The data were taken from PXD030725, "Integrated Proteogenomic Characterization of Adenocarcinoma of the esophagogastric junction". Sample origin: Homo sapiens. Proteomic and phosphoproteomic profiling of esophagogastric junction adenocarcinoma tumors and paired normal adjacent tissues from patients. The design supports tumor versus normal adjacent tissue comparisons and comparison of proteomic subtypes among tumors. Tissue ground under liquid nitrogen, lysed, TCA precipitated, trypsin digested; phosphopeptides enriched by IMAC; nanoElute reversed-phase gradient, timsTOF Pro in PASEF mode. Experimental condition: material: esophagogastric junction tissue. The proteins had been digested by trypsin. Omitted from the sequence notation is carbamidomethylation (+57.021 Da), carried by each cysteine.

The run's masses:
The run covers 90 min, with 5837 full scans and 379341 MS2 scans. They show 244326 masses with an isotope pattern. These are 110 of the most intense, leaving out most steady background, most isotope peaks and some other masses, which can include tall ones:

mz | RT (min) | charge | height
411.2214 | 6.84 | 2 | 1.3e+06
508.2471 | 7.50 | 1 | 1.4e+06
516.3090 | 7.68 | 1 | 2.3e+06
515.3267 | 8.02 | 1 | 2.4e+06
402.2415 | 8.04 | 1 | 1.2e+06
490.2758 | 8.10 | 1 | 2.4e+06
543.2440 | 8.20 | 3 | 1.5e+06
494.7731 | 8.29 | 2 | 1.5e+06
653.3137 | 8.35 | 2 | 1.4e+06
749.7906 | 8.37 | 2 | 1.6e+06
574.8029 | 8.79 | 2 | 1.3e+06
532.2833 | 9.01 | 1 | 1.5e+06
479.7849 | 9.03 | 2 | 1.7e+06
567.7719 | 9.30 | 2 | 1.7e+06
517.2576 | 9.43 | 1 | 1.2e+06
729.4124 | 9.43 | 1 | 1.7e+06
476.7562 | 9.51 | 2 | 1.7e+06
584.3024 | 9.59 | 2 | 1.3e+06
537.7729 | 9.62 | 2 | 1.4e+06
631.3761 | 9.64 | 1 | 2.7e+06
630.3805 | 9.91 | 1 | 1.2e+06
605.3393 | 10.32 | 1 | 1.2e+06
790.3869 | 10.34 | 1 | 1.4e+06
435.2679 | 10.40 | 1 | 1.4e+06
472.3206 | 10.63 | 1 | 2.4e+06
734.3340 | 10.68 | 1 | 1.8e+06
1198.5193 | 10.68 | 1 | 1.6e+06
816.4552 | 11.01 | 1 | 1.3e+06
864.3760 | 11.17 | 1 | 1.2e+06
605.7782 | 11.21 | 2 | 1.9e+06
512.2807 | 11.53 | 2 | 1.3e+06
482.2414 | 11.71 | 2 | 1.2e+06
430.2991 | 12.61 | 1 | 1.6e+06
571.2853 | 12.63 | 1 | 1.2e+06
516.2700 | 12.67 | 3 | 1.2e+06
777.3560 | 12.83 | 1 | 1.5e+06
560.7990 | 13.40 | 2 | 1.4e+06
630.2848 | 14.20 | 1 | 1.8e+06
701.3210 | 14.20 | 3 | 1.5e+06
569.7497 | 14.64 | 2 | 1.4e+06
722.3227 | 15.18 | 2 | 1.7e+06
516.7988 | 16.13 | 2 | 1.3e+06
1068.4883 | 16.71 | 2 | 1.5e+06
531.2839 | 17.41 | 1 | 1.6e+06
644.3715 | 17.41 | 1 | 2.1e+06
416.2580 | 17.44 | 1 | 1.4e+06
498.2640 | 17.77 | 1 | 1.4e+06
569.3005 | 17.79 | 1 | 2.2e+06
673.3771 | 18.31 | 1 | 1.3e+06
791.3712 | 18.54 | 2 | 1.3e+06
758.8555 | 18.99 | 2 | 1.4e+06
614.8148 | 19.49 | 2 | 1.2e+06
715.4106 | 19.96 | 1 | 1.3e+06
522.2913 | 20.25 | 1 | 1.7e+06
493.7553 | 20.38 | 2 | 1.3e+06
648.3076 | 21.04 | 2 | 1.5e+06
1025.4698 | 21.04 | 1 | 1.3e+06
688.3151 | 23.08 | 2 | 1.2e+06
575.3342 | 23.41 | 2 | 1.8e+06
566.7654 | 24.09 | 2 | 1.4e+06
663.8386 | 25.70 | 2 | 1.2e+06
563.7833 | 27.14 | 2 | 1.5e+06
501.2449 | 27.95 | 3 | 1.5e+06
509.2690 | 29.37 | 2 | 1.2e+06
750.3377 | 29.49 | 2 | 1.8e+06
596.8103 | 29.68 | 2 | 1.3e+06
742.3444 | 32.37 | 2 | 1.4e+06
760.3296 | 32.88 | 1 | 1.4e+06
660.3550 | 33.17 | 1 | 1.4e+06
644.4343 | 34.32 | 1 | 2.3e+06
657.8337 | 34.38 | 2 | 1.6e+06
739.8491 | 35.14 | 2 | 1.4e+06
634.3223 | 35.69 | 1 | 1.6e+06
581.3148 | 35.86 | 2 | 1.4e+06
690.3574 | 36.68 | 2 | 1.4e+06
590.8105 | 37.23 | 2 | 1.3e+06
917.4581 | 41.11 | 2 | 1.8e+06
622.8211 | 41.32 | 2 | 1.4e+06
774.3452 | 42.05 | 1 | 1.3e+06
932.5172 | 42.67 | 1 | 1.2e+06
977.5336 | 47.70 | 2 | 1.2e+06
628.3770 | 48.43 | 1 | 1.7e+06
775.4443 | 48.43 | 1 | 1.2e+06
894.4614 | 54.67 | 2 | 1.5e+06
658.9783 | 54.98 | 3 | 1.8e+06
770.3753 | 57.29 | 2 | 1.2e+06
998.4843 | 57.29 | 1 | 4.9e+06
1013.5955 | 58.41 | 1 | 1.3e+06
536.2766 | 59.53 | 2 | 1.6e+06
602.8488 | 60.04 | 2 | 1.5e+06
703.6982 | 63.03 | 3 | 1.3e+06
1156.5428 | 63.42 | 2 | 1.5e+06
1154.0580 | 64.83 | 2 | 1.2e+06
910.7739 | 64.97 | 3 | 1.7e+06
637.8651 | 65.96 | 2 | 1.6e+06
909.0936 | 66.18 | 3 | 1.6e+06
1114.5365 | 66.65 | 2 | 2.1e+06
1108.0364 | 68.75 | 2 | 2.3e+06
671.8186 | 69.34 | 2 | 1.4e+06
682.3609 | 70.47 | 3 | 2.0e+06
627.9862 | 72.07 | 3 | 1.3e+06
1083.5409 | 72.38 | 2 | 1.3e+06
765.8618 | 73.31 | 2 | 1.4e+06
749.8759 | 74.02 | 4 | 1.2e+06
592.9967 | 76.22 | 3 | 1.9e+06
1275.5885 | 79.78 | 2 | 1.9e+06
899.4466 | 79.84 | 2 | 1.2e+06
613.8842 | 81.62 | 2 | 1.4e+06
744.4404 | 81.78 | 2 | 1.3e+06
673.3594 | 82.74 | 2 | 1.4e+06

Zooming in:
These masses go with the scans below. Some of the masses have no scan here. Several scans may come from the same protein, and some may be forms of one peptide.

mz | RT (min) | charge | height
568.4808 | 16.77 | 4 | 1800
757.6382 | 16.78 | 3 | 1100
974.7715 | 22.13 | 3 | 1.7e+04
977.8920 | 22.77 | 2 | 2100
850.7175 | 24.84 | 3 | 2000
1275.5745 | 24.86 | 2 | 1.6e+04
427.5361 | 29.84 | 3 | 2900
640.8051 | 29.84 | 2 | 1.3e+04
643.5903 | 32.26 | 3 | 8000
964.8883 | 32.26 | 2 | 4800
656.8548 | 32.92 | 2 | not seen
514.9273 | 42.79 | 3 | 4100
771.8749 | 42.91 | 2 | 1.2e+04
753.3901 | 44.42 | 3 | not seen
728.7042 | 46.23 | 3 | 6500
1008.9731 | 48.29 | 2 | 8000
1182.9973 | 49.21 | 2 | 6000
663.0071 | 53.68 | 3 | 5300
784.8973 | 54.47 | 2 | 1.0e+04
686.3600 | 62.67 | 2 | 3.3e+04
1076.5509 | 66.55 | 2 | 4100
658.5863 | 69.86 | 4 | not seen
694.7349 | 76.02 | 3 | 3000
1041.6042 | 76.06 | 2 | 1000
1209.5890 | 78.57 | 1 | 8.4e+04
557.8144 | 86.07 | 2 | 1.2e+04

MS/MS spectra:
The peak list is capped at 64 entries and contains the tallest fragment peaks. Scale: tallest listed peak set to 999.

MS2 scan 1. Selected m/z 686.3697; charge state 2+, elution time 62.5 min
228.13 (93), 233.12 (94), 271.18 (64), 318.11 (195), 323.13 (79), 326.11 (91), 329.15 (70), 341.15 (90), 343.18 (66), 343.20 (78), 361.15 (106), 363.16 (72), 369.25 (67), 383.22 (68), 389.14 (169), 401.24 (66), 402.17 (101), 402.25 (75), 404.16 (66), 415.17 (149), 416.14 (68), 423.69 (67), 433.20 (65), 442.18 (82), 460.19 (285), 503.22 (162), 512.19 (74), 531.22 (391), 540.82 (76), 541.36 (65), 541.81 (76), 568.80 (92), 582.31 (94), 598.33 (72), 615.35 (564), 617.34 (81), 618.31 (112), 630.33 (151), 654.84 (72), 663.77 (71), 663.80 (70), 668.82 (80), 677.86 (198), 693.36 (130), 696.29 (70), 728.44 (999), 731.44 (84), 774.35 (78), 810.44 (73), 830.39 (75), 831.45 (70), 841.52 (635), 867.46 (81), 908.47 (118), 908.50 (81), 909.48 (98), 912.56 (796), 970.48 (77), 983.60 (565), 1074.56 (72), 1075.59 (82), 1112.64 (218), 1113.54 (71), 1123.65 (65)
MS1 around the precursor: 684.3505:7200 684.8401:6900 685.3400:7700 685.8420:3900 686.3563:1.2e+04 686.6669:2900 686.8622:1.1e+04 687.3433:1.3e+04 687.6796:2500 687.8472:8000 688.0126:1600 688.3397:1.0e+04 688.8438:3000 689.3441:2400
Ranking:
1) AGMEAALLNVNLR	0.99
From: Long-chain fatty acid transport protein 1 (SLC27A1, Q6PCB7)
Peak labels:
m/z 728.44: y6
m/z 912.56: y8
m/z 841.52: y7
m/z 983.60: y9
m/z 615.35: y5
m/z 531.22: b6
m/z 460.19: b5
m/z 1112.64: y10
m/z 677.86: prec-NH3++
m/z 318.11: internal GME
m/z 389.14: b4
m/z 503.22: a6
m/z 361.15: a4
m/z 228.13: internal LN
m/z 442.18: b5-H2O
m/z 402.25: y3
m/z 598.33: y5-NH3
m/z 271.18: y2-NH3

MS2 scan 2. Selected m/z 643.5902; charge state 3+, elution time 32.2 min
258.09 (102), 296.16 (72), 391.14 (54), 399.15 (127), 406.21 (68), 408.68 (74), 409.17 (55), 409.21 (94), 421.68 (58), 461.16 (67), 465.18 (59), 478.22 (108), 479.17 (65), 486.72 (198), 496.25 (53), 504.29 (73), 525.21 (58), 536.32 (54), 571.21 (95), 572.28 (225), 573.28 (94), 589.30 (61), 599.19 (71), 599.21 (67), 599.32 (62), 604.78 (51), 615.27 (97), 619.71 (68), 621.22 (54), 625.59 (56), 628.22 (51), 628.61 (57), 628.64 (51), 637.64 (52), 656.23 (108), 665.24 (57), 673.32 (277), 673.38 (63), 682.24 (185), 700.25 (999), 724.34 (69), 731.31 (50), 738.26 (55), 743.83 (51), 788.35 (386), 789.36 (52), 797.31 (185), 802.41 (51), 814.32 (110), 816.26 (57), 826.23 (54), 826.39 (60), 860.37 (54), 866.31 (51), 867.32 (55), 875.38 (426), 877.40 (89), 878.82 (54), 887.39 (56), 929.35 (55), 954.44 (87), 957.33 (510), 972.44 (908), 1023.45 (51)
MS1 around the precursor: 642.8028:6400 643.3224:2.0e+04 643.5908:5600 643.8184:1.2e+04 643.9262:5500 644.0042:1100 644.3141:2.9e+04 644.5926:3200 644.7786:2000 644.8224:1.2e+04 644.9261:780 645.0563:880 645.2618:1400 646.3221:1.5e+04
Ranking:
1) CDHWTPCPSDTYAYR	0.99
From: Protein FAM3B (FAM3B, P58499)
Peak labels:
m/z 700.25: b5
m/z 972.44: y8
m/z 957.33: b7
m/z 875.38: y7
m/z 788.35: y6
m/z 673.32: y5
m/z 572.28: y4
m/z 486.72: y8++
m/z 797.31: b6
m/z 682.24: b5-H2O
m/z 399.15: b6++
m/z 258.09: internal PC
m/z 615.27: y10++
m/z 571.21: b9++
m/z 409.21: y3
m/z 954.44: y8-H2O
m/z 619.71: b10-H2O++
m/z 599.21: b4
m/z 479.17: b7++

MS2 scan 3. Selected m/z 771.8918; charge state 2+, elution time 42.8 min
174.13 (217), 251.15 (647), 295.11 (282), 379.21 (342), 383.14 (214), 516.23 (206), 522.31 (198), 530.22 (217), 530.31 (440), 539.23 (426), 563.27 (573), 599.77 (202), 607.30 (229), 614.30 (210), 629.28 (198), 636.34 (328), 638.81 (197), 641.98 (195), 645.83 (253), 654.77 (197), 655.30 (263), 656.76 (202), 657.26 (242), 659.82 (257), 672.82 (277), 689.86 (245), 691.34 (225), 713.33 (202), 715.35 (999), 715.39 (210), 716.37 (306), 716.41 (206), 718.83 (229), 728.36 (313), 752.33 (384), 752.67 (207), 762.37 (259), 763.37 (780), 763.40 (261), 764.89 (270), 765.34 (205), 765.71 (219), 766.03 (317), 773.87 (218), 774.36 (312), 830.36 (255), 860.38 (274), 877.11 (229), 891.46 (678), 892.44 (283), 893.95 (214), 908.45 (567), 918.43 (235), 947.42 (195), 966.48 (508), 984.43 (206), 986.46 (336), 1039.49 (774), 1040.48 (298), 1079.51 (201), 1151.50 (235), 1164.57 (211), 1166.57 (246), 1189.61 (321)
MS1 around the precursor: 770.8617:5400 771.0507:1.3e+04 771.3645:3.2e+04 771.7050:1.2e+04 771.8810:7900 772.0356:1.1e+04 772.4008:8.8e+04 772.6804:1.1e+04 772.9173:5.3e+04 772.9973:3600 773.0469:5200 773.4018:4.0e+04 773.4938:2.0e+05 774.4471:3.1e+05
Ranking:
1) IHQCISINMLADK	0.99
From: Eukaryotic translation initiation factor 3 subunit E (EIF3E, P60228)
Peak labels:
m/z 715.35: y12++
m/z 763.37: prec-NH3++
m/z 891.46: y8
m/z 251.15: b2
m/z 966.48: b8
m/z 539.23: b4
m/z 379.21: b3
m/z 691.34: y6
m/z 1164.57: y10
m/z 1079.51: b9-H2O

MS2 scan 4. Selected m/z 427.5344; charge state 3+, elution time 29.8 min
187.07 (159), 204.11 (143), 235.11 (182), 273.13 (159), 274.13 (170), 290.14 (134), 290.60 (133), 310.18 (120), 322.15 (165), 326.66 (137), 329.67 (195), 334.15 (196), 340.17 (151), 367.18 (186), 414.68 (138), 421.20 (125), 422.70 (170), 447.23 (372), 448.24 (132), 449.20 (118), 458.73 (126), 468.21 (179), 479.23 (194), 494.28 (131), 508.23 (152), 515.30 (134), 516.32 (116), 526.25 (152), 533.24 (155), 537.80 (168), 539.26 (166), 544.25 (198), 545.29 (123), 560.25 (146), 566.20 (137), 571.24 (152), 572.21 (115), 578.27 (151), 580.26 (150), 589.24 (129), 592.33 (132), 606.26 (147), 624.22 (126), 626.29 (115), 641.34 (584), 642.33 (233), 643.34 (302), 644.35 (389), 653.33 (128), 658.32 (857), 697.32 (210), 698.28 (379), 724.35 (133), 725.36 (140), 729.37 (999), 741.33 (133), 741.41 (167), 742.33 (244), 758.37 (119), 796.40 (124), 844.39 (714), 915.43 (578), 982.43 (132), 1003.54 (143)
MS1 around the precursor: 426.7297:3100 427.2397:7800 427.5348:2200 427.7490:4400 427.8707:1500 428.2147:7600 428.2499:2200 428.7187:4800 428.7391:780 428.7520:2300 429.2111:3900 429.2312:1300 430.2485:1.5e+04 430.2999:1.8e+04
Ranking:
1) FAFADAPNHYK	0.99
From: TBC1 domain family member 22A (TBC1D22A, Q8WUA7)
Peak labels:
m/z 729.37: y6
m/z 658.32: y5
m/z 844.39: y7
m/z 915.43: y8
m/z 447.23: y3
m/z 544.25: y4-NH3
m/z 329.67: y5++
m/z 422.70: y7++
m/z 310.18: y2

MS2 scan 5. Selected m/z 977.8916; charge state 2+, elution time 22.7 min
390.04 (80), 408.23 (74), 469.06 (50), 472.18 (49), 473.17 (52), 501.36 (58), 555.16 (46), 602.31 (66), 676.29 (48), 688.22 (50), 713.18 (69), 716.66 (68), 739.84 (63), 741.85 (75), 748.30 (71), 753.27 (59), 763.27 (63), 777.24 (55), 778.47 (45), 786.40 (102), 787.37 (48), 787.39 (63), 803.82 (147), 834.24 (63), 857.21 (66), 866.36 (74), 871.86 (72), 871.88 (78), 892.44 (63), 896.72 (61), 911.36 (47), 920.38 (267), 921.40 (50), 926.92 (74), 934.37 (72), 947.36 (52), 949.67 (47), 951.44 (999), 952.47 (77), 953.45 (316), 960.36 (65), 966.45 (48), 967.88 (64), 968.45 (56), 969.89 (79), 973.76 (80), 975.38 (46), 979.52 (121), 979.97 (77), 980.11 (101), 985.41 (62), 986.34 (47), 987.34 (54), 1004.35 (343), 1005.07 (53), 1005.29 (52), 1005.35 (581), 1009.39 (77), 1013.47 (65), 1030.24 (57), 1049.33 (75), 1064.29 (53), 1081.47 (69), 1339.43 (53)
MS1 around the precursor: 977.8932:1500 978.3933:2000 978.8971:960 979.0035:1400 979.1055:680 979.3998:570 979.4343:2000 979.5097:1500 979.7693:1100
Ranking:
1) DPHHDYCEDWPEAQR	0.60
From: ER membrane protein complex subunit 8 (EMC8, O43402), if the peptide is right
Peak labels:
m/z 920.38: y14++
m/z 786.40: y6
m/z 871.86: y13++
m/z 911.36: y14-H2O++

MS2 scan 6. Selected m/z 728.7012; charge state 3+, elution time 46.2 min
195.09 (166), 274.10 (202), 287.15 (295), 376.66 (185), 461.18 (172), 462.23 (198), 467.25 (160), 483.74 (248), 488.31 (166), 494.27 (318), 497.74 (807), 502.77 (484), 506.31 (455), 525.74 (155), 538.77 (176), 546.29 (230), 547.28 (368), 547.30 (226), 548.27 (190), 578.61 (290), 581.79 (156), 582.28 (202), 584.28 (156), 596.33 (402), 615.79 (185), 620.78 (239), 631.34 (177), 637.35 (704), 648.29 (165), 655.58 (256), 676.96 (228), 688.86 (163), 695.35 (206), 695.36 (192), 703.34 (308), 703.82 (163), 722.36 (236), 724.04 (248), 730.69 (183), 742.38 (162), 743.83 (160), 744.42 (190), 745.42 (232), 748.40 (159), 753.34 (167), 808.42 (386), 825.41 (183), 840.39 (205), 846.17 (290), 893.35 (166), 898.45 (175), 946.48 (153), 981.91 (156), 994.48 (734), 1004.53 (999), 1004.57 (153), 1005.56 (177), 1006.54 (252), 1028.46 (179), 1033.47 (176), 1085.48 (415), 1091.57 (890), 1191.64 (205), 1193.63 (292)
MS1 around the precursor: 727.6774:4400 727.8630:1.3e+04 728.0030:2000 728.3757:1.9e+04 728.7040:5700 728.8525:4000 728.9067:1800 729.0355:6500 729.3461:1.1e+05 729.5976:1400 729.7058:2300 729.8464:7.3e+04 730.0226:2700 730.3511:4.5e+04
Ranking:
1) LGHVVMGNN[Deamidated]AVSPYQQVIEK	0.70
2) LGHVVMGN[Deamidated]NAVSPYQQVIEK	0.25
Same sequence; the site is what is uncertain.
From: Eukaryotic translation initiation factor 3 subunit E (EIF3E, P60228)
Peak labels for the leading candidate:
m/z 1004.53: y8
m/z 1091.57: y9
m/z 497.74: b10++
m/z 994.48: b10
m/z 637.35: b6
m/z 502.77: y8++
m/z 506.31: b5
m/z 808.42: b8
m/z 547.28: b11++
m/z 494.27: y8-NH3++
m/z 546.29: y9++
m/z 840.39: b16-NH3++
m/z 582.28: b12-NH3++
m/z 744.42: y6
m/z 631.34: y11++
m/z 538.77: b11-NH3++
m/z 898.45: b17++
m/z 195.09: internal GH
m/z 488.31: y4
m/z 688.86: y12++
m/z 581.79: b12-H2O++
m/z 946.48: b18-NH3++

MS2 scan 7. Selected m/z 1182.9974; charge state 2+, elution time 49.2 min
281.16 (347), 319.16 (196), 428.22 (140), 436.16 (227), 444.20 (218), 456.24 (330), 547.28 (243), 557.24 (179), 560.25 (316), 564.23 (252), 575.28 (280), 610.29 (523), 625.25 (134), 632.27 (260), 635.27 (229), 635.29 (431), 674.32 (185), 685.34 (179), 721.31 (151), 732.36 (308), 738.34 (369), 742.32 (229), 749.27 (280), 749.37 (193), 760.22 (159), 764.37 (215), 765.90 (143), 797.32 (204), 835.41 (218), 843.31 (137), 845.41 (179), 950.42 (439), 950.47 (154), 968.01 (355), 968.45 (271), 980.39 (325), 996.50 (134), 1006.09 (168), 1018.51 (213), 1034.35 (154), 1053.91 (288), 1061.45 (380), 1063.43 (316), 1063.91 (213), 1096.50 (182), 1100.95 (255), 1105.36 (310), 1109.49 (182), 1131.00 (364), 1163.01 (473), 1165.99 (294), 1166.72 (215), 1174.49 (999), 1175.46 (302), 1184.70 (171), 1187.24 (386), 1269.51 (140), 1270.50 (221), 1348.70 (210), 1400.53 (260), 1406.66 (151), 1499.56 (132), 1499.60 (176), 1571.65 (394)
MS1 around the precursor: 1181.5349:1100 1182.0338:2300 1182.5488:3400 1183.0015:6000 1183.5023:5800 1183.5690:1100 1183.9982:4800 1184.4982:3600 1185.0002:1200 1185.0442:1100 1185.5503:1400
Ranking:
1) QIGEFYGATECNCSIANMDGK	0.90
From: Long-chain fatty acid transport protein 1 (SLC27A1, Q6PCB7)
Peak labels:
m/z 1174.49: prec-NH3++
m/z 950.42: b9-NH3
m/z 635.29: y6
m/z 738.34: b6
m/z 281.16: b3-H2O
m/z 1053.91: y19-NH3++
m/z 575.28: b5
m/z 635.27: y11++
m/z 835.41: y8
m/z 319.16: y3
m/z 1096.50: b10
m/z 1109.49: y10
m/z 1499.60: y13
m/z 721.31: b6-NH3
m/z 428.22: b4
m/z 1269.51: y11

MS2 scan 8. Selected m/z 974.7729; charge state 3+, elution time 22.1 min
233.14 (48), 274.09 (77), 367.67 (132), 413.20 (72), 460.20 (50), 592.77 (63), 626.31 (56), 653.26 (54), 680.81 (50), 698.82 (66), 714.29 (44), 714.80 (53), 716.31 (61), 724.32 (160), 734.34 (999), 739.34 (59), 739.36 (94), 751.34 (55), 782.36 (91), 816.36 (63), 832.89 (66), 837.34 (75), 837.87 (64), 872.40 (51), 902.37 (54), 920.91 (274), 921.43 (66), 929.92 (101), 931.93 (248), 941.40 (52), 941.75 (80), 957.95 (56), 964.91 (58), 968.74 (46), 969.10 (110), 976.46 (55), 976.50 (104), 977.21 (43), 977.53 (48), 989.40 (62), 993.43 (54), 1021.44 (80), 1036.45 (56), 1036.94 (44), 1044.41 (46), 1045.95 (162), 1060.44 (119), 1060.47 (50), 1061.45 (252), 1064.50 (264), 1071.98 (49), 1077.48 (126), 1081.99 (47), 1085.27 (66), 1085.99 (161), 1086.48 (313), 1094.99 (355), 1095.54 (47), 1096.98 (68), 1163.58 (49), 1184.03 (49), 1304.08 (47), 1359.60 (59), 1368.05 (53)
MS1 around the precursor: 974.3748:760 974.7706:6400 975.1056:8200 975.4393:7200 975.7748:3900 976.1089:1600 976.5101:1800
Ranking:
1) EDKSPSEESAPTTSPESVSGSVPSSGSSGR	0.90
From: UV excision repair protein RAD23 homolog A (RAD23A, P54725)
Peak labels:
m/z 734.34: y8
m/z 1094.99: b22++
m/z 1086.48: b22-NH3++
m/z 920.91: b18-H2O++
m/z 1064.50: y12
m/z 931.93: y20++
m/z 1085.99: b22-H2O++
m/z 367.67: y8++
m/z 1060.44: b10
m/z 969.10: prec-NH3+++
m/z 929.92: b18++
m/z 782.36: y17++
m/z 413.20: internal PESV
m/z 832.89: y18++
m/z 989.40: b9
m/z 1359.60: b13
m/z 964.91: b19-NH3++
m/z 1036.45: b21-H2O++
m/z 993.43: b20-NH3++
m/z 902.37: b8
m/z 714.80: b14-H2O++
m/z 460.20: b4
m/z 1163.58: y13
m/z 1036.94: b21-NH3++

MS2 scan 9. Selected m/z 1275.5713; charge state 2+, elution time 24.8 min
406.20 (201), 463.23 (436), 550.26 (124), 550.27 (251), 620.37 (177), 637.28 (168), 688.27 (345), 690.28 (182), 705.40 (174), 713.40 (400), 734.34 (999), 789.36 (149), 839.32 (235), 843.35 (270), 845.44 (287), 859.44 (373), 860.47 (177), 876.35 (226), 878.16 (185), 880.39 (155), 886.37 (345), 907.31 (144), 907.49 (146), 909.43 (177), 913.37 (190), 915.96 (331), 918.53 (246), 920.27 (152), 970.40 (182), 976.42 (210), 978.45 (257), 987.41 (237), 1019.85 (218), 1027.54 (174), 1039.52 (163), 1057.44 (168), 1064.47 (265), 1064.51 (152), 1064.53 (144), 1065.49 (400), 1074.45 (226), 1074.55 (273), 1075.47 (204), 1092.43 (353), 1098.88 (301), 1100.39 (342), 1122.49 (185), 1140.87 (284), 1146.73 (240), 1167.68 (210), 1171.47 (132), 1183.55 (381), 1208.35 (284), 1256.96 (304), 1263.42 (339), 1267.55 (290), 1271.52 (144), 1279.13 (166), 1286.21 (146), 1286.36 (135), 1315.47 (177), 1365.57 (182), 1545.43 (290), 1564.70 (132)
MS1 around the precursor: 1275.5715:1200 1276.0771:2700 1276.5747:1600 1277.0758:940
Relative to scan 8, the neutral mass is about 372.17 Da lighter. The peaks in common include scan 8's y8 and y12. Moved by the same mass: scan 8's b10 to 688.27 (b7 here), b13 to 987.41 (b10 here).
Ranking:
1) SPSEESAPTTSPESVSGSVPSSGSSGR	0.90
From: UV excision repair protein RAD23 homolog A (RAD23A, P54725)
Peak labels:
m/z 734.34: y8
m/z 463.23: y5
m/z 1183.55: y25++
m/z 688.27: b7
m/z 886.37: b9
m/z 987.41: b10
m/z 1074.45: b11
m/z 1075.47: y23++
m/z 406.20: y4
m/z 637.28: y7
m/z 1064.51: y12
m/z 550.26: y6

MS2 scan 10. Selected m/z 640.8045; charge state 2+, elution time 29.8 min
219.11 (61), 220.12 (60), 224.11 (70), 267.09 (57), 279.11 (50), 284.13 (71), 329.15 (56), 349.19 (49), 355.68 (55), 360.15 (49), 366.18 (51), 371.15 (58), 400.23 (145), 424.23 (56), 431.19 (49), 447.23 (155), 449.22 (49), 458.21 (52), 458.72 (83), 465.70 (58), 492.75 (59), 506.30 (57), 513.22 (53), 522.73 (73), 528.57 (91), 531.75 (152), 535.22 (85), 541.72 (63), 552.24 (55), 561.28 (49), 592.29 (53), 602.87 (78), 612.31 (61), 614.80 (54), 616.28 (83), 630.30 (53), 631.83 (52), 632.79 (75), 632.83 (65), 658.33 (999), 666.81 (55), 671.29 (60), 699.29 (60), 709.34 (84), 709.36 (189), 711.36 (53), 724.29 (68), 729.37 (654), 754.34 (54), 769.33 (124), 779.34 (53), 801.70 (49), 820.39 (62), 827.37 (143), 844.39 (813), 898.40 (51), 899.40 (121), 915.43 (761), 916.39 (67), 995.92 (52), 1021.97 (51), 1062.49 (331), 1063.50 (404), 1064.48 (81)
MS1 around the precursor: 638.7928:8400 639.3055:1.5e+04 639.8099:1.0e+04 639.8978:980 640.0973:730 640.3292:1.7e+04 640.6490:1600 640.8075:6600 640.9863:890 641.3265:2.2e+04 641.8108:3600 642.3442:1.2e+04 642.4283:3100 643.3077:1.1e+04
Same neutral mass as scan 4, in a different charge state and at about the same time. Shared peaks include scan 4's y3, y5, y6, y7 and y8.
Ranking:
1) FAFADAPNHYK	0.99
From: TBC1 domain family member 22A (TBC1D22A, Q8WUA7)
Peak labels:
m/z 658.33: y5
m/z 844.39: y7
m/z 915.43: y8
m/z 729.37: y6
m/z 1063.50: y9 isotope
m/z 1062.49: y9
m/z 447.23: y3
m/z 531.75: y9++
m/z 827.37: y7-NH3
m/z 552.24: b5
m/z 366.18: b3
m/z 898.40: y8-NH3
m/z 449.22: y8-H2O++
m/z 561.28: y4

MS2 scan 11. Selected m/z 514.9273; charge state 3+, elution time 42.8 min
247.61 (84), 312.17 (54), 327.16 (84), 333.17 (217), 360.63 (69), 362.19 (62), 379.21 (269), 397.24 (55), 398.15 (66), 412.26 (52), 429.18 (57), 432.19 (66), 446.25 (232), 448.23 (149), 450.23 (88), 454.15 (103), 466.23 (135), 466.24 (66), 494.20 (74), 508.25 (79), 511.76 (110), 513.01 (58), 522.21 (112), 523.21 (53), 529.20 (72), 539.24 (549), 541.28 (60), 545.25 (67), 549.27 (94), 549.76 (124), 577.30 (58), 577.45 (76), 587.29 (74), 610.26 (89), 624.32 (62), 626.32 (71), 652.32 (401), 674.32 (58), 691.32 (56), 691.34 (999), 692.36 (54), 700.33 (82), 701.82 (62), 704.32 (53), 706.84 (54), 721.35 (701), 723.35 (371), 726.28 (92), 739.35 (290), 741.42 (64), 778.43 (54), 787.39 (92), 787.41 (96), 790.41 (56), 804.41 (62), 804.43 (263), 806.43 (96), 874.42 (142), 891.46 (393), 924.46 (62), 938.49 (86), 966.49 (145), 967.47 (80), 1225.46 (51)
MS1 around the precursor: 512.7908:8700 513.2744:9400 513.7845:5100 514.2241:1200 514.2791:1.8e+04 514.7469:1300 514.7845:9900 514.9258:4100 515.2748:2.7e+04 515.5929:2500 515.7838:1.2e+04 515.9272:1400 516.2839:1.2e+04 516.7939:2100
The same neutral mass as scan 3, in a different charge state and at about the same time. Recurring here: scan 3's b3, b4, b8, y6 and y8.
Ranking:
1) IHQCISINMLADK	0.99
From: Eukaryotic translation initiation factor 3 subunit E (EIF3E, P60228)
Peak labels:
m/z 691.34: y6
m/z 721.35: b6-H2O
m/z 539.24: b4
m/z 652.32: b5
m/z 891.46: y8
m/z 739.35: b6
m/z 379.21: b3
m/z 804.43: y7
m/z 446.25: y4
m/z 333.17: y3
m/z 966.49: b8
m/z 874.42: y8-NH3
m/z 522.21: b4-NH3
m/z 787.41: y7-NH3
m/z 549.27: b9++
m/z 624.32: a5
m/z 577.30: y5
m/z 674.32: y6-NH3
m/z 706.84: y12-NH3++

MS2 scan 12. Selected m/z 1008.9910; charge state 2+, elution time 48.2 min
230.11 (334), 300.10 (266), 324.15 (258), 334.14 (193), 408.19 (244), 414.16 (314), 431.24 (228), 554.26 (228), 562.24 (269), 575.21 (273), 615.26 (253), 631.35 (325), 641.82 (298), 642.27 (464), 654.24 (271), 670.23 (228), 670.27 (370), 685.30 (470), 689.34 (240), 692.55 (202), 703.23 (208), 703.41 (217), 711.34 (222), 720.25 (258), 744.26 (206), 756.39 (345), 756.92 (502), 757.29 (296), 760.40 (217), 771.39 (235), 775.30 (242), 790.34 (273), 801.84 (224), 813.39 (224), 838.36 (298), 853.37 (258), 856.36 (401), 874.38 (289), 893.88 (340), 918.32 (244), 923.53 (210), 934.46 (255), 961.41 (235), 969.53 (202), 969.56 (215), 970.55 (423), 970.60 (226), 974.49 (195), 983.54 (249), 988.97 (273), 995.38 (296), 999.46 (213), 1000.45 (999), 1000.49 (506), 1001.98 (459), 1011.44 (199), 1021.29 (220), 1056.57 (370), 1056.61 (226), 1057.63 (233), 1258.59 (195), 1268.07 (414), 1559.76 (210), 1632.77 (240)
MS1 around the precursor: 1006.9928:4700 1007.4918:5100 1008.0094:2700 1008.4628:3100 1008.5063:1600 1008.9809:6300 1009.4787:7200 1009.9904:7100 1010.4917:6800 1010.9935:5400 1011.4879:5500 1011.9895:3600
Ranking:
1) ETIDN[Deamidated]NSVSSPLQSLQQR	0.15
2) ETIDNN[Deamidated]SVSSPLQSLQQR	0.15
Same sequence; the site is what is uncertain.
From: Eukaryotic translation initiation factor 3 subunit E (EIF3E, P60228), if the peptide is right
Peak labels for the leading candidate:
m/z 1000.49: prec-NH3++
m/z 856.36: b8-H2O
m/z 670.27: b6-H2O
m/z 1056.57: y9
m/z 631.35: y5
m/z 757.29: b7-H2O
m/z 874.38: b8
m/z 775.30: b7
m/z 771.39: y14-NH3++
m/z 961.41: b9
m/z 431.24: y3
m/z 969.56: y8
m/z 1258.59: b12

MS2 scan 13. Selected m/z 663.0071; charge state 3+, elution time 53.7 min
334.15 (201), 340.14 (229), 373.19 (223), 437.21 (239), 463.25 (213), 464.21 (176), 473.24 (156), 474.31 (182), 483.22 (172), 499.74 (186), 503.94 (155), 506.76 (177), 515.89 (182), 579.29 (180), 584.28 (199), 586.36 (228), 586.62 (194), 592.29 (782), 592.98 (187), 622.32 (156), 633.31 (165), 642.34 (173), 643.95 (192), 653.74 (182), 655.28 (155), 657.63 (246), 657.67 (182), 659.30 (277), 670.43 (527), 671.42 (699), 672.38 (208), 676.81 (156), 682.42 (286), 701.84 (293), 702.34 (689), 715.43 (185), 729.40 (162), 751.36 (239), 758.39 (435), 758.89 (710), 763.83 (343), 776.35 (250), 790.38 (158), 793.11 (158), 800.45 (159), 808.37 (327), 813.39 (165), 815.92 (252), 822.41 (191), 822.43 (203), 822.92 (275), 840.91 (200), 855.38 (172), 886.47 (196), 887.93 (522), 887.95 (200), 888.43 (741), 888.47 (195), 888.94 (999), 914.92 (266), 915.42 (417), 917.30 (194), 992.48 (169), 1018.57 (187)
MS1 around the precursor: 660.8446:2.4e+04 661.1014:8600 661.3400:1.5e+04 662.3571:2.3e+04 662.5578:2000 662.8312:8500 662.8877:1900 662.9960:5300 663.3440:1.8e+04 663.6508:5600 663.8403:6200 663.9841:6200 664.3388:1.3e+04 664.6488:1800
Ranking:
1) VLMQLCSHYGQPVLSVR	0.90
From: DENN domain-containing protein 4B (DENND4B, O75064)
Peak labels:
m/z 592.29: y15+++
m/z 758.89: y13++ isotope
m/z 670.43: y6
m/z 758.39: y13++
m/z 701.84: y12++
m/z 659.30: b11++
m/z 822.92: y14++ isotope
m/z 887.95: y15++
m/z 822.41: y14++
m/z 1018.57: y9
m/z 474.31: y4

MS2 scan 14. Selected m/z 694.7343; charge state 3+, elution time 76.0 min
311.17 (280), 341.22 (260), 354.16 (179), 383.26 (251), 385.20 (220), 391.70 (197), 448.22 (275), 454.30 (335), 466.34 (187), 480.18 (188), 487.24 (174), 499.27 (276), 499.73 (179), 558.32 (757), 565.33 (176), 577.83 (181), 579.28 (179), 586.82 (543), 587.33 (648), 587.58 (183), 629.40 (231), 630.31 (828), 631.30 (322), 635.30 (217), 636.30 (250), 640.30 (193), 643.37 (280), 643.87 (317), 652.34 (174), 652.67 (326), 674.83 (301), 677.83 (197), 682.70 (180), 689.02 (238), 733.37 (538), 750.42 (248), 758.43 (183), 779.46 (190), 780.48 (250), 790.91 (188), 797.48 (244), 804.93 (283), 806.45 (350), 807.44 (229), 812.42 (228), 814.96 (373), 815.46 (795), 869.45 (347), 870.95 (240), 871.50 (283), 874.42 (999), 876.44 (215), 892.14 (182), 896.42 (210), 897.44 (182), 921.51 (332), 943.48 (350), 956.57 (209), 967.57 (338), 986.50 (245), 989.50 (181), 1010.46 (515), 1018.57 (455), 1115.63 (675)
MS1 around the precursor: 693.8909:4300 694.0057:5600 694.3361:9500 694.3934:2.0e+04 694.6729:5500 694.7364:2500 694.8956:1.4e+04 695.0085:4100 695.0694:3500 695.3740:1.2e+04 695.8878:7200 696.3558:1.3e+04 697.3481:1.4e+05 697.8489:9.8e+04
Ranking:
1) AVGLLLETLGPPPTGLHLQR	0.90
From: DENN domain-containing protein 4B (DENND4B, O75064)
Peak labels:
m/z 558.32: y10++
m/z 1115.63: y10
m/z 587.33: y11++ isotope
m/z 586.82: y11++
m/z 1018.57: y9
m/z 814.96: y15++
m/z 806.45: y7-H2O
m/z 967.57: b10
m/z 454.30: b5
m/z 921.51: y8
m/z 643.87: y12++ isotope
m/z 871.50: y16++
m/z 643.37: y12++
m/z 341.22: b4
m/z 383.26: internal VGLL
m/z 797.48: b8
m/z 807.44: y7-NH3
m/z 956.57: y18++
m/z 779.46: b8-H2O
m/z 758.43: y14++
m/z 577.83: y11-H2O++
Likely co-fragmented peptide: THFLMPFPVNYVGECIR, charge 3, m/z 694.00; its peaks: b4 499.27, b5 630.31, y6 733.37, b7 874.42, y8 1010.46

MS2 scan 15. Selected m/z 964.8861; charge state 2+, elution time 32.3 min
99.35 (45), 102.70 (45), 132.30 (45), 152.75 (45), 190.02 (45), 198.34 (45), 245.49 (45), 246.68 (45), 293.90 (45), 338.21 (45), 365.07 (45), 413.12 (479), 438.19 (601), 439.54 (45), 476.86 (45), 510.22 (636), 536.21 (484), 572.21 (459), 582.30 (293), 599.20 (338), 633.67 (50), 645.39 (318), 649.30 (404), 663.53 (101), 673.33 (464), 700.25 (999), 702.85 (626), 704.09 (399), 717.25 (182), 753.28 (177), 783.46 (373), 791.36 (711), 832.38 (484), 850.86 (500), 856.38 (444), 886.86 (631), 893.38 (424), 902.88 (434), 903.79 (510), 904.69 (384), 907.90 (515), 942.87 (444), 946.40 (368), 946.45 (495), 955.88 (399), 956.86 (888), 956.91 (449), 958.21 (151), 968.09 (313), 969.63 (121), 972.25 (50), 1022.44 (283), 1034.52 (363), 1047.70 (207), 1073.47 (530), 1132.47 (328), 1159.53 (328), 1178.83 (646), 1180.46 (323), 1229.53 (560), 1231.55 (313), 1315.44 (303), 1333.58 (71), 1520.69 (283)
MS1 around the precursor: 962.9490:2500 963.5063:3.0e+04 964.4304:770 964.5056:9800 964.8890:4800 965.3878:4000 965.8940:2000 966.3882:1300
The same neutral mass as scan 2, in a different charge state and at about the same time. Recurring here: that scan's b4, b5 and y5.
Ranking:
1) CDHWTPCPSDTYAYR	0.90
From: Protein FAM3B (FAM3B, P58499)
Peak labels:
m/z 700.25: b5
m/z 438.19: y7++
m/z 1229.53: y10
m/z 413.12: b3
m/z 673.33: y5
m/z 955.88: prec-H2O++
m/z 599.20: b4
m/z 1132.47: y9

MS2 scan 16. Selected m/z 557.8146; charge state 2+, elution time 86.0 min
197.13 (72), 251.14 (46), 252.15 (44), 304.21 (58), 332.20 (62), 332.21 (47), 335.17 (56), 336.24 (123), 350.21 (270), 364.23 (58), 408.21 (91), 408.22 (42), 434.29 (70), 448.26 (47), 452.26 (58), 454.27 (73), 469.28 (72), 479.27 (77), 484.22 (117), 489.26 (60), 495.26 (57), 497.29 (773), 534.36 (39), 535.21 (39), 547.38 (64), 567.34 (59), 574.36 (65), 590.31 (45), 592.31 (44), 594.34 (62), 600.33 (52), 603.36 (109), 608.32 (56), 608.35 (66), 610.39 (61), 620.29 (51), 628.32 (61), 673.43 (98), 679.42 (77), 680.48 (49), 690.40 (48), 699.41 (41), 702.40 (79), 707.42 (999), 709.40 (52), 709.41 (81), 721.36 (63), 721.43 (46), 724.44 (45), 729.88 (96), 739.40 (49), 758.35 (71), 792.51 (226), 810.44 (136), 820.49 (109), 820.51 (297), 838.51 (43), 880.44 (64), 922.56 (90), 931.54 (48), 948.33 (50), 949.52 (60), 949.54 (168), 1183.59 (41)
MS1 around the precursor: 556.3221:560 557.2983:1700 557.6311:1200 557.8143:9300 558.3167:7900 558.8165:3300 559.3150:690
Ranking:
1) HLVFPLLEF	0.99
From: Eukaryotic translation initiation factor 3 subunit E (EIF3E, P60228)
Peak labels:
m/z 707.42: b6
m/z 497.29: b4
m/z 820.51: b7
m/z 350.21: b3
m/z 792.51: a7
m/z 949.54: b8
m/z 679.42: a6
m/z 479.27: b4-H2O
m/z 332.20: b3-H2O
m/z 594.34: b5
m/z 931.54: b8-H2O
m/z 408.22: y3

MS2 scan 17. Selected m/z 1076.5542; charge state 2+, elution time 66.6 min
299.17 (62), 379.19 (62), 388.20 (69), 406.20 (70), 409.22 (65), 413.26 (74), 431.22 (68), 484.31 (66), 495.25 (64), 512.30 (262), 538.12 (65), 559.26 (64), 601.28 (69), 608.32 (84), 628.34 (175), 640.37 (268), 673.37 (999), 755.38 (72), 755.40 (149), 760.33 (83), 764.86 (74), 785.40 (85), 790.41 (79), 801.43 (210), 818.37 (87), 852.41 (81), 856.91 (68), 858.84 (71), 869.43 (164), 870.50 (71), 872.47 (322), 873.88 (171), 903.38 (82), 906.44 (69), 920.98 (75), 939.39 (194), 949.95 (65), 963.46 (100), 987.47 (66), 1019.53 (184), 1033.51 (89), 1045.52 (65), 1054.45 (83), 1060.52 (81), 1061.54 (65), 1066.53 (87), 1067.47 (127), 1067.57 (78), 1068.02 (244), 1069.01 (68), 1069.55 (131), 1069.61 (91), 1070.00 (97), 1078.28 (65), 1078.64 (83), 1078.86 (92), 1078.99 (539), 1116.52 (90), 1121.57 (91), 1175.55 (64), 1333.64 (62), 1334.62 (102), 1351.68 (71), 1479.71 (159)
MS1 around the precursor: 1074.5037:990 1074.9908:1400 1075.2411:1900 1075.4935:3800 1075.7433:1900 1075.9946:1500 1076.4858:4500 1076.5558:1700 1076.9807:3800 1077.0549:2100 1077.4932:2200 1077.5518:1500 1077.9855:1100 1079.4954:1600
Ranking:
1) LLDGIQDNYTFAQPGIQMK	0.90
From: TBC1 domain family member 22A (TBC1D22A, Q8WUA7)
Peak labels:
m/z 673.37: y6
m/z 872.47: y8
m/z 640.37: b6
m/z 512.30: b5
m/z 1068.02: prec-NH3++
m/z 801.43: y7
m/z 1019.53: y9
m/z 869.43: b8
m/z 1479.71: b13
m/z 755.40: b7
m/z 1334.62: b12-NH3
m/z 963.46: y17++
m/z 1116.52: b10-NH3
m/z 852.41: b8-NH3
m/z 388.20: y3-H2O
m/z 484.31: a5
m/z 299.17: internal GIQ
m/z 1333.64: b12-H2O

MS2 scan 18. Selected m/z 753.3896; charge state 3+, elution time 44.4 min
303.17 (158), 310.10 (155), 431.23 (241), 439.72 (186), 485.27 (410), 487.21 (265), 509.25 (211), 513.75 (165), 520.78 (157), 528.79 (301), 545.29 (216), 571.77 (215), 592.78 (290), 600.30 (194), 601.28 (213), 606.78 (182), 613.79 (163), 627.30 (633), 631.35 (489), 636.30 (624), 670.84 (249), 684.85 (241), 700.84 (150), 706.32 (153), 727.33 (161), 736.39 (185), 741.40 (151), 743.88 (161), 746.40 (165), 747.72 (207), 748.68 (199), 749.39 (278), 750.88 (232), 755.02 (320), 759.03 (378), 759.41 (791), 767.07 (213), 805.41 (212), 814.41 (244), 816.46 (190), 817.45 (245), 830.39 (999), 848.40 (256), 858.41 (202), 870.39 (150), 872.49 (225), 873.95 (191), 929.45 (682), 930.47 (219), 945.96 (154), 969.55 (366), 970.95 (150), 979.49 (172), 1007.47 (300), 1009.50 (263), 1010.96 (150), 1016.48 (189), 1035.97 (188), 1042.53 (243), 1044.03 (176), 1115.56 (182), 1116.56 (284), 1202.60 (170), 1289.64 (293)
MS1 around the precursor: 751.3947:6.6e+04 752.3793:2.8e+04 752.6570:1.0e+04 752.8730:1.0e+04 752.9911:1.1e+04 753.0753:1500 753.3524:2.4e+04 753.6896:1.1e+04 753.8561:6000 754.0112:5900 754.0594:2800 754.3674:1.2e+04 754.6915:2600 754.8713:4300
Ranking:
1) LKETIDNN[Deamidated]SVSSPLQSLQQR	0.65
2) LKETIDN[Deamidated]NSVSSPLQSLQQR	0.30
Same sequence; the site is what is uncertain.
From: Eukaryotic translation initiation factor 3 subunit E (EIF3E, P60228)
Peak labels for the leading candidate:
m/z 759.41: y6
m/z 929.45: b8
m/z 636.30: b12-H2O++
m/z 631.35: y5
m/z 485.27: y8++
m/z 969.55: y8
m/z 528.79: y9++
m/z 1289.64: b12
m/z 814.41: b15++
m/z 1042.53: b19++
m/z 431.23: y3
m/z 684.85: b13-H2O++
m/z 872.49: y7
m/z 805.41: b15-H2O++
m/z 747.72: prec-NH3+++
m/z 1016.48: b9
m/z 1115.56: b10
m/z 1202.60: b11
m/z 741.40: y6-H2O

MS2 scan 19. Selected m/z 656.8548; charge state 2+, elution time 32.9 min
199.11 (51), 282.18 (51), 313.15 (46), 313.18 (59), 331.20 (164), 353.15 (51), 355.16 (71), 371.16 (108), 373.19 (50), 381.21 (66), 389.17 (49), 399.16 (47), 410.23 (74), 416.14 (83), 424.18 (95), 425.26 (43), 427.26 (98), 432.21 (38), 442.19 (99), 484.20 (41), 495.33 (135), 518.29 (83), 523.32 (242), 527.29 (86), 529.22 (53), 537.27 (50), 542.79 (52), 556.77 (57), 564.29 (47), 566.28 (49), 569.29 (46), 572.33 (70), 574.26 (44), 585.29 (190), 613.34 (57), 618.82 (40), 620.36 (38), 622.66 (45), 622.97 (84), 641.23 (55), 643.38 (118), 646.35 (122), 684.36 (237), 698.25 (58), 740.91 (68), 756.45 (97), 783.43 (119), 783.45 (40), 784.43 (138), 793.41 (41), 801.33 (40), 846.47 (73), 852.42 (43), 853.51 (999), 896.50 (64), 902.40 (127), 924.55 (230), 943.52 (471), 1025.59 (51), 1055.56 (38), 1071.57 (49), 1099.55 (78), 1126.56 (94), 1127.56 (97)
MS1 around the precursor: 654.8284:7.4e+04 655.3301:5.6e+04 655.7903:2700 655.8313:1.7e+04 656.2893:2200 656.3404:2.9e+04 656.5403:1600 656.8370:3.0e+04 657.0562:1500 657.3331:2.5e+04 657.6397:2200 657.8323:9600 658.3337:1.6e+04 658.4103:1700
Ranking:
1) EASTAPLAQIPSK	0.99
From: Long-chain fatty acid transport protein 1 (SLC27A1, Q6PCB7)
Peak labels:
m/z 853.51: y8
m/z 523.32: internal PLAQI
m/z 924.55: y9
m/z 331.20: y3
m/z 643.38: y6
m/z 371.16: b4-H2O
m/z 442.19: b5-H2O
m/z 427.26: y8++
m/z 756.45: y7
m/z 572.33: y5
m/z 313.18: y3-H2O
m/z 1025.59: y10
m/z 852.42: b9-NH3
Likely co-fragmented peptide: GQDDLVVCLHR, charge 2, m/z 656.33; its peaks: b4 416.14, y3 425.26, b5 529.22, y4 585.29, y5 684.36, y6 783.43, y9 1126.56

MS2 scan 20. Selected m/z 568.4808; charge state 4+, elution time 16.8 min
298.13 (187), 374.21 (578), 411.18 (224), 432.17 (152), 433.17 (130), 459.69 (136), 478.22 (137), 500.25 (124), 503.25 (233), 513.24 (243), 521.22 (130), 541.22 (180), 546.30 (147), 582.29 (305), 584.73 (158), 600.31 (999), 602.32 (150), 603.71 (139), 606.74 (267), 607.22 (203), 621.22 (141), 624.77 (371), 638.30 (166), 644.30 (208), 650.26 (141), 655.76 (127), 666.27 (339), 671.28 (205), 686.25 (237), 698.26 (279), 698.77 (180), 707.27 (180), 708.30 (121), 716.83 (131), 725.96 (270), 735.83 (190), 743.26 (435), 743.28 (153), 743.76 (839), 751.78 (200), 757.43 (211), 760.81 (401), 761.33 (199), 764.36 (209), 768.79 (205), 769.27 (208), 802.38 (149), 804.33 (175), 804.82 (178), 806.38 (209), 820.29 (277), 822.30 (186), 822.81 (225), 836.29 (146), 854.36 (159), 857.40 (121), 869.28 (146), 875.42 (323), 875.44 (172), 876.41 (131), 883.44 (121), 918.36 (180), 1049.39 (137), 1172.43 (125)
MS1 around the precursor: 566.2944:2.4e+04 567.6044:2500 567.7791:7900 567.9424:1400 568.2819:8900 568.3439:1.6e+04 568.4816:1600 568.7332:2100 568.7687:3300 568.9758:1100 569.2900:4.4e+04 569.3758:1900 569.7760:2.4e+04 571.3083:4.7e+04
Ranking:
1) CRDPHHDYCEDWPEAQR	0.99
From: ER membrane protein complex subunit 8 (EMC8, O43402)
Peak labels:
m/z 600.31: y5
m/z 374.21: y3
m/z 743.26: b11++
m/z 666.27: b5
m/z 582.29: y5-H2O
m/z 503.25: y4
m/z 541.22: b8++
m/z 918.36: b7
m/z 836.29: b12++
m/z 621.22: b9++
m/z 650.26: internal PHHDY
m/z 459.69: b7++

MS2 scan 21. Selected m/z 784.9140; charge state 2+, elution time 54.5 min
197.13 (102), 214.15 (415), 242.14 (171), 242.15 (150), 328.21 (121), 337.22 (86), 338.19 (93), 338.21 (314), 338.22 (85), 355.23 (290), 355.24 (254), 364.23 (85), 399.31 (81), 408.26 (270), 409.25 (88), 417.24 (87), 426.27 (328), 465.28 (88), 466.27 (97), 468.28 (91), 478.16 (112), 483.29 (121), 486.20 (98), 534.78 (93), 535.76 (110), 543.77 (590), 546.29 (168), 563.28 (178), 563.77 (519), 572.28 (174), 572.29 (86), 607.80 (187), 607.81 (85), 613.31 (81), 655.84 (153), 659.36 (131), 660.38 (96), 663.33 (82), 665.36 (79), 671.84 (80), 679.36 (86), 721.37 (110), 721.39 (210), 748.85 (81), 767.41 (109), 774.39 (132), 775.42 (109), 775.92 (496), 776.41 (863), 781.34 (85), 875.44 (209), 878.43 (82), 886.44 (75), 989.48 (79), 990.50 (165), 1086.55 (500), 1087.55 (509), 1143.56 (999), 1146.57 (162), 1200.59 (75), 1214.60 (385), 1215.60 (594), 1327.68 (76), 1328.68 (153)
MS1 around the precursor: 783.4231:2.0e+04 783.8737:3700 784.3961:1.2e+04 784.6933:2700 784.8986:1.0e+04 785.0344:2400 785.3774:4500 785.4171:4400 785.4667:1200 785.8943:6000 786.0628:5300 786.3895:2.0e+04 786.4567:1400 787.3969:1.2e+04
Ranking:
1) QLLAGPNTDLEELR	0.99
From: TBC1 domain family member 22A (TBC1D22A, Q8WUA7)
Peak labels:
m/z 1143.56: y10
m/z 776.41: prec-NH3++
m/z 543.77: y9++
m/z 563.77: y10-NH3++
m/z 1087.55: y9 isotope
m/z 1086.55: y9
m/z 775.92: prec-H2O++
m/z 214.15: a2
m/z 1214.60: y11
m/z 426.27: b4
m/z 338.21: b3-NH3
m/z 408.26: b4-H2O
m/z 355.24: b3
m/z 875.44: y7
m/z 607.80: y11++
m/z 563.28: y10-H2O++
m/z 572.28: y10++
m/z 546.29: y4
m/z 655.84: y12-NH3++
m/z 242.15: b2
m/z 774.39: y6
m/z 659.36: y5
m/z 483.29: b5
m/z 466.27: b5-NH3
m/z 534.78: y9-H2O++
m/z 409.25: b4-NH3
m/z 465.28: b5-H2O
m/z 417.24: y3
m/z 337.22: b3-H2O
m/z 989.48: y8
m/z 1327.68: y12

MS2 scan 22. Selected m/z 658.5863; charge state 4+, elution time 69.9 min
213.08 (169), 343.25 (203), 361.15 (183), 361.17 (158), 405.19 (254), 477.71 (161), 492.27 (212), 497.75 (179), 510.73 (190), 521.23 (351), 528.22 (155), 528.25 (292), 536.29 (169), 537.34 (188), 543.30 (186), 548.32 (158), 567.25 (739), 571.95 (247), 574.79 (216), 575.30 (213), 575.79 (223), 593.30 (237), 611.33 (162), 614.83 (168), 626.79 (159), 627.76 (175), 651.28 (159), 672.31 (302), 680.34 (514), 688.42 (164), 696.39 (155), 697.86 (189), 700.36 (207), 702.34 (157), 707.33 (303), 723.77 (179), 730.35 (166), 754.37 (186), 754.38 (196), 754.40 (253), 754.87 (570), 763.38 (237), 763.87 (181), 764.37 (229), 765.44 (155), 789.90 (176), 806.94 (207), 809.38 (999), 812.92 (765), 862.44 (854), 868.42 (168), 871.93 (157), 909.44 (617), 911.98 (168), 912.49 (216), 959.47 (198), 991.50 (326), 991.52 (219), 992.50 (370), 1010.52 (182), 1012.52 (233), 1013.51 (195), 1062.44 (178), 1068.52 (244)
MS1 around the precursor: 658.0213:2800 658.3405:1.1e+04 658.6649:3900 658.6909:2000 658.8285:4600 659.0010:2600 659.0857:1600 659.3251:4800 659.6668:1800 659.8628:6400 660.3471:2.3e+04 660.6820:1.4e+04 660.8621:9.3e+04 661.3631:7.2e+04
Ranking:
1) HLNSDLEVVVQTFHGGLLQHMEK	0.90
From: BAR/IMD domain-containing adapter protein 2-like 2 (BAIAP2L2, Q6UXY1)
Peak labels:
m/z 809.38: b7
m/z 862.44: y15++
m/z 812.92: y14++
m/z 567.25: b5
m/z 754.87: y13-NH3++
m/z 680.34: b6
m/z 672.31: y5
m/z 405.19: b7++
m/z 763.38: y13++
m/z 1012.52: y9
m/z 912.49: y16++ isotope
m/z 575.30: y10++
m/z 754.38: y13-H2O++
m/z 497.75: y9-H2O++
m/z 911.98: y16++

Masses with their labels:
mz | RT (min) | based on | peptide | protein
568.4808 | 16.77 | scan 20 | CRDPHHDYCEDWPEAQR | EMC8
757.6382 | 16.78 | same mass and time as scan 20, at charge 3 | CRDPHHDYCEDWPEAQR | EMC8
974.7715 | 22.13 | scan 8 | EDKSPSEESAPTTSPESVSGSVPSSGSSGR | RAD23A
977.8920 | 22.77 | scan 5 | DPHHDYCEDWPEAQR (uncertain) | EMC8, if the peptide is right
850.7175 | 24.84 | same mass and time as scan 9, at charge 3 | SPSEESAPTTSPESVSGSVPSSGSSGR | RAD23A
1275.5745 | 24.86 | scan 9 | SPSEESAPTTSPESVSGSVPSSGSSGR | RAD23A
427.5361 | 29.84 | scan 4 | FAFADAPNHYK | TBC1D22A
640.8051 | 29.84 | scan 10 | FAFADAPNHYK | TBC1D22A
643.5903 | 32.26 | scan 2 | CDHWTPCPSDTYAYR | FAM3B
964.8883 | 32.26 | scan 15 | CDHWTPCPSDTYAYR | FAM3B
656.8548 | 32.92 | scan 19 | EASTAPLAQIPSK | SLC27A1
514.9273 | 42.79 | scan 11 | IHQCISINMLADK | EIF3E
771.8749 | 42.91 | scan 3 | IHQCISINMLADK | EIF3E
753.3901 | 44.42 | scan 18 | LKETIDNN[Deamidated]SVSSPLQSLQQR (site uncertain) | EIF3E
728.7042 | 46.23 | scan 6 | LGHVVMGNN[Deamidated]AVSPYQQVIEK (site uncertain) | EIF3E
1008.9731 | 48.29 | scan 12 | ETIDN[Deamidated]NSVSSPLQSLQQR (only a guess) | EIF3E, if the peptide is right
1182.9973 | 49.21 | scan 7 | QIGEFYGATECNCSIANMDGK | SLC27A1
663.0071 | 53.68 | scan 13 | VLMQLCSHYGQPVLSVR | DENND4B
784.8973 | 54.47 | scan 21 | QLLAGPNTDLEELR | TBC1D22A
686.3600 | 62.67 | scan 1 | AGMEAALLNVNLR | SLC27A1
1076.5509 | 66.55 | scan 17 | LLDGIQDNYTFAQPGIQMK | TBC1D22A
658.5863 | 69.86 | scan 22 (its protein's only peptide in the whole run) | HLNSDLEVVVQTFHGGLLQHMEK | BAIAP2L2 (rests on one peptide)
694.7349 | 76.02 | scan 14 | AVGLLLETLGPPPTGLHLQR | DENND4B
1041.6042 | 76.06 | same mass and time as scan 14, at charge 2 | AVGLLLETLGPPPTGLHLQR | DENND4B
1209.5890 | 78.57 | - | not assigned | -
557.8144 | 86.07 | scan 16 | HLVFPLLEF | EIF3E

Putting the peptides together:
- Scans 1, 7 and 19: 3 peptides of Long-chain fatty acid transport protein 1 (SLC27A1, Q6PCB7). These scans cover residues 151-163, 226-238 and 382-402 of its 646 residues.
- Scans 3, 6, 11, 16 and 18: 4 peptides of Eukaryotic translation initiation factor 3 subunit E (EIF3E, P60228). These scans cover residues 17-25, 192-211, 347-359 and 388-407 of its 445 residues. Scan 12 may belong here too.
- Scans 4, 10, 17 and 21: 3 peptides of TBC1 domain family member 22A (TBC1D22A, Q8WUA7). These scans cover residues 203-216, 370-388 and 506-516 of its 517 residues.
- Scans 8 and 9: 2 peptides of UV excision repair protein RAD23 homolog A (RAD23A, P54725). These scans cover residues 120-149 of its 363 residues.
- Scans 13 and 14: 2 peptides of DENN domain-containing protein 4B (DENND4B, O75064). These scans cover residues 818-834 and 1408-1427 of its 1496 residues.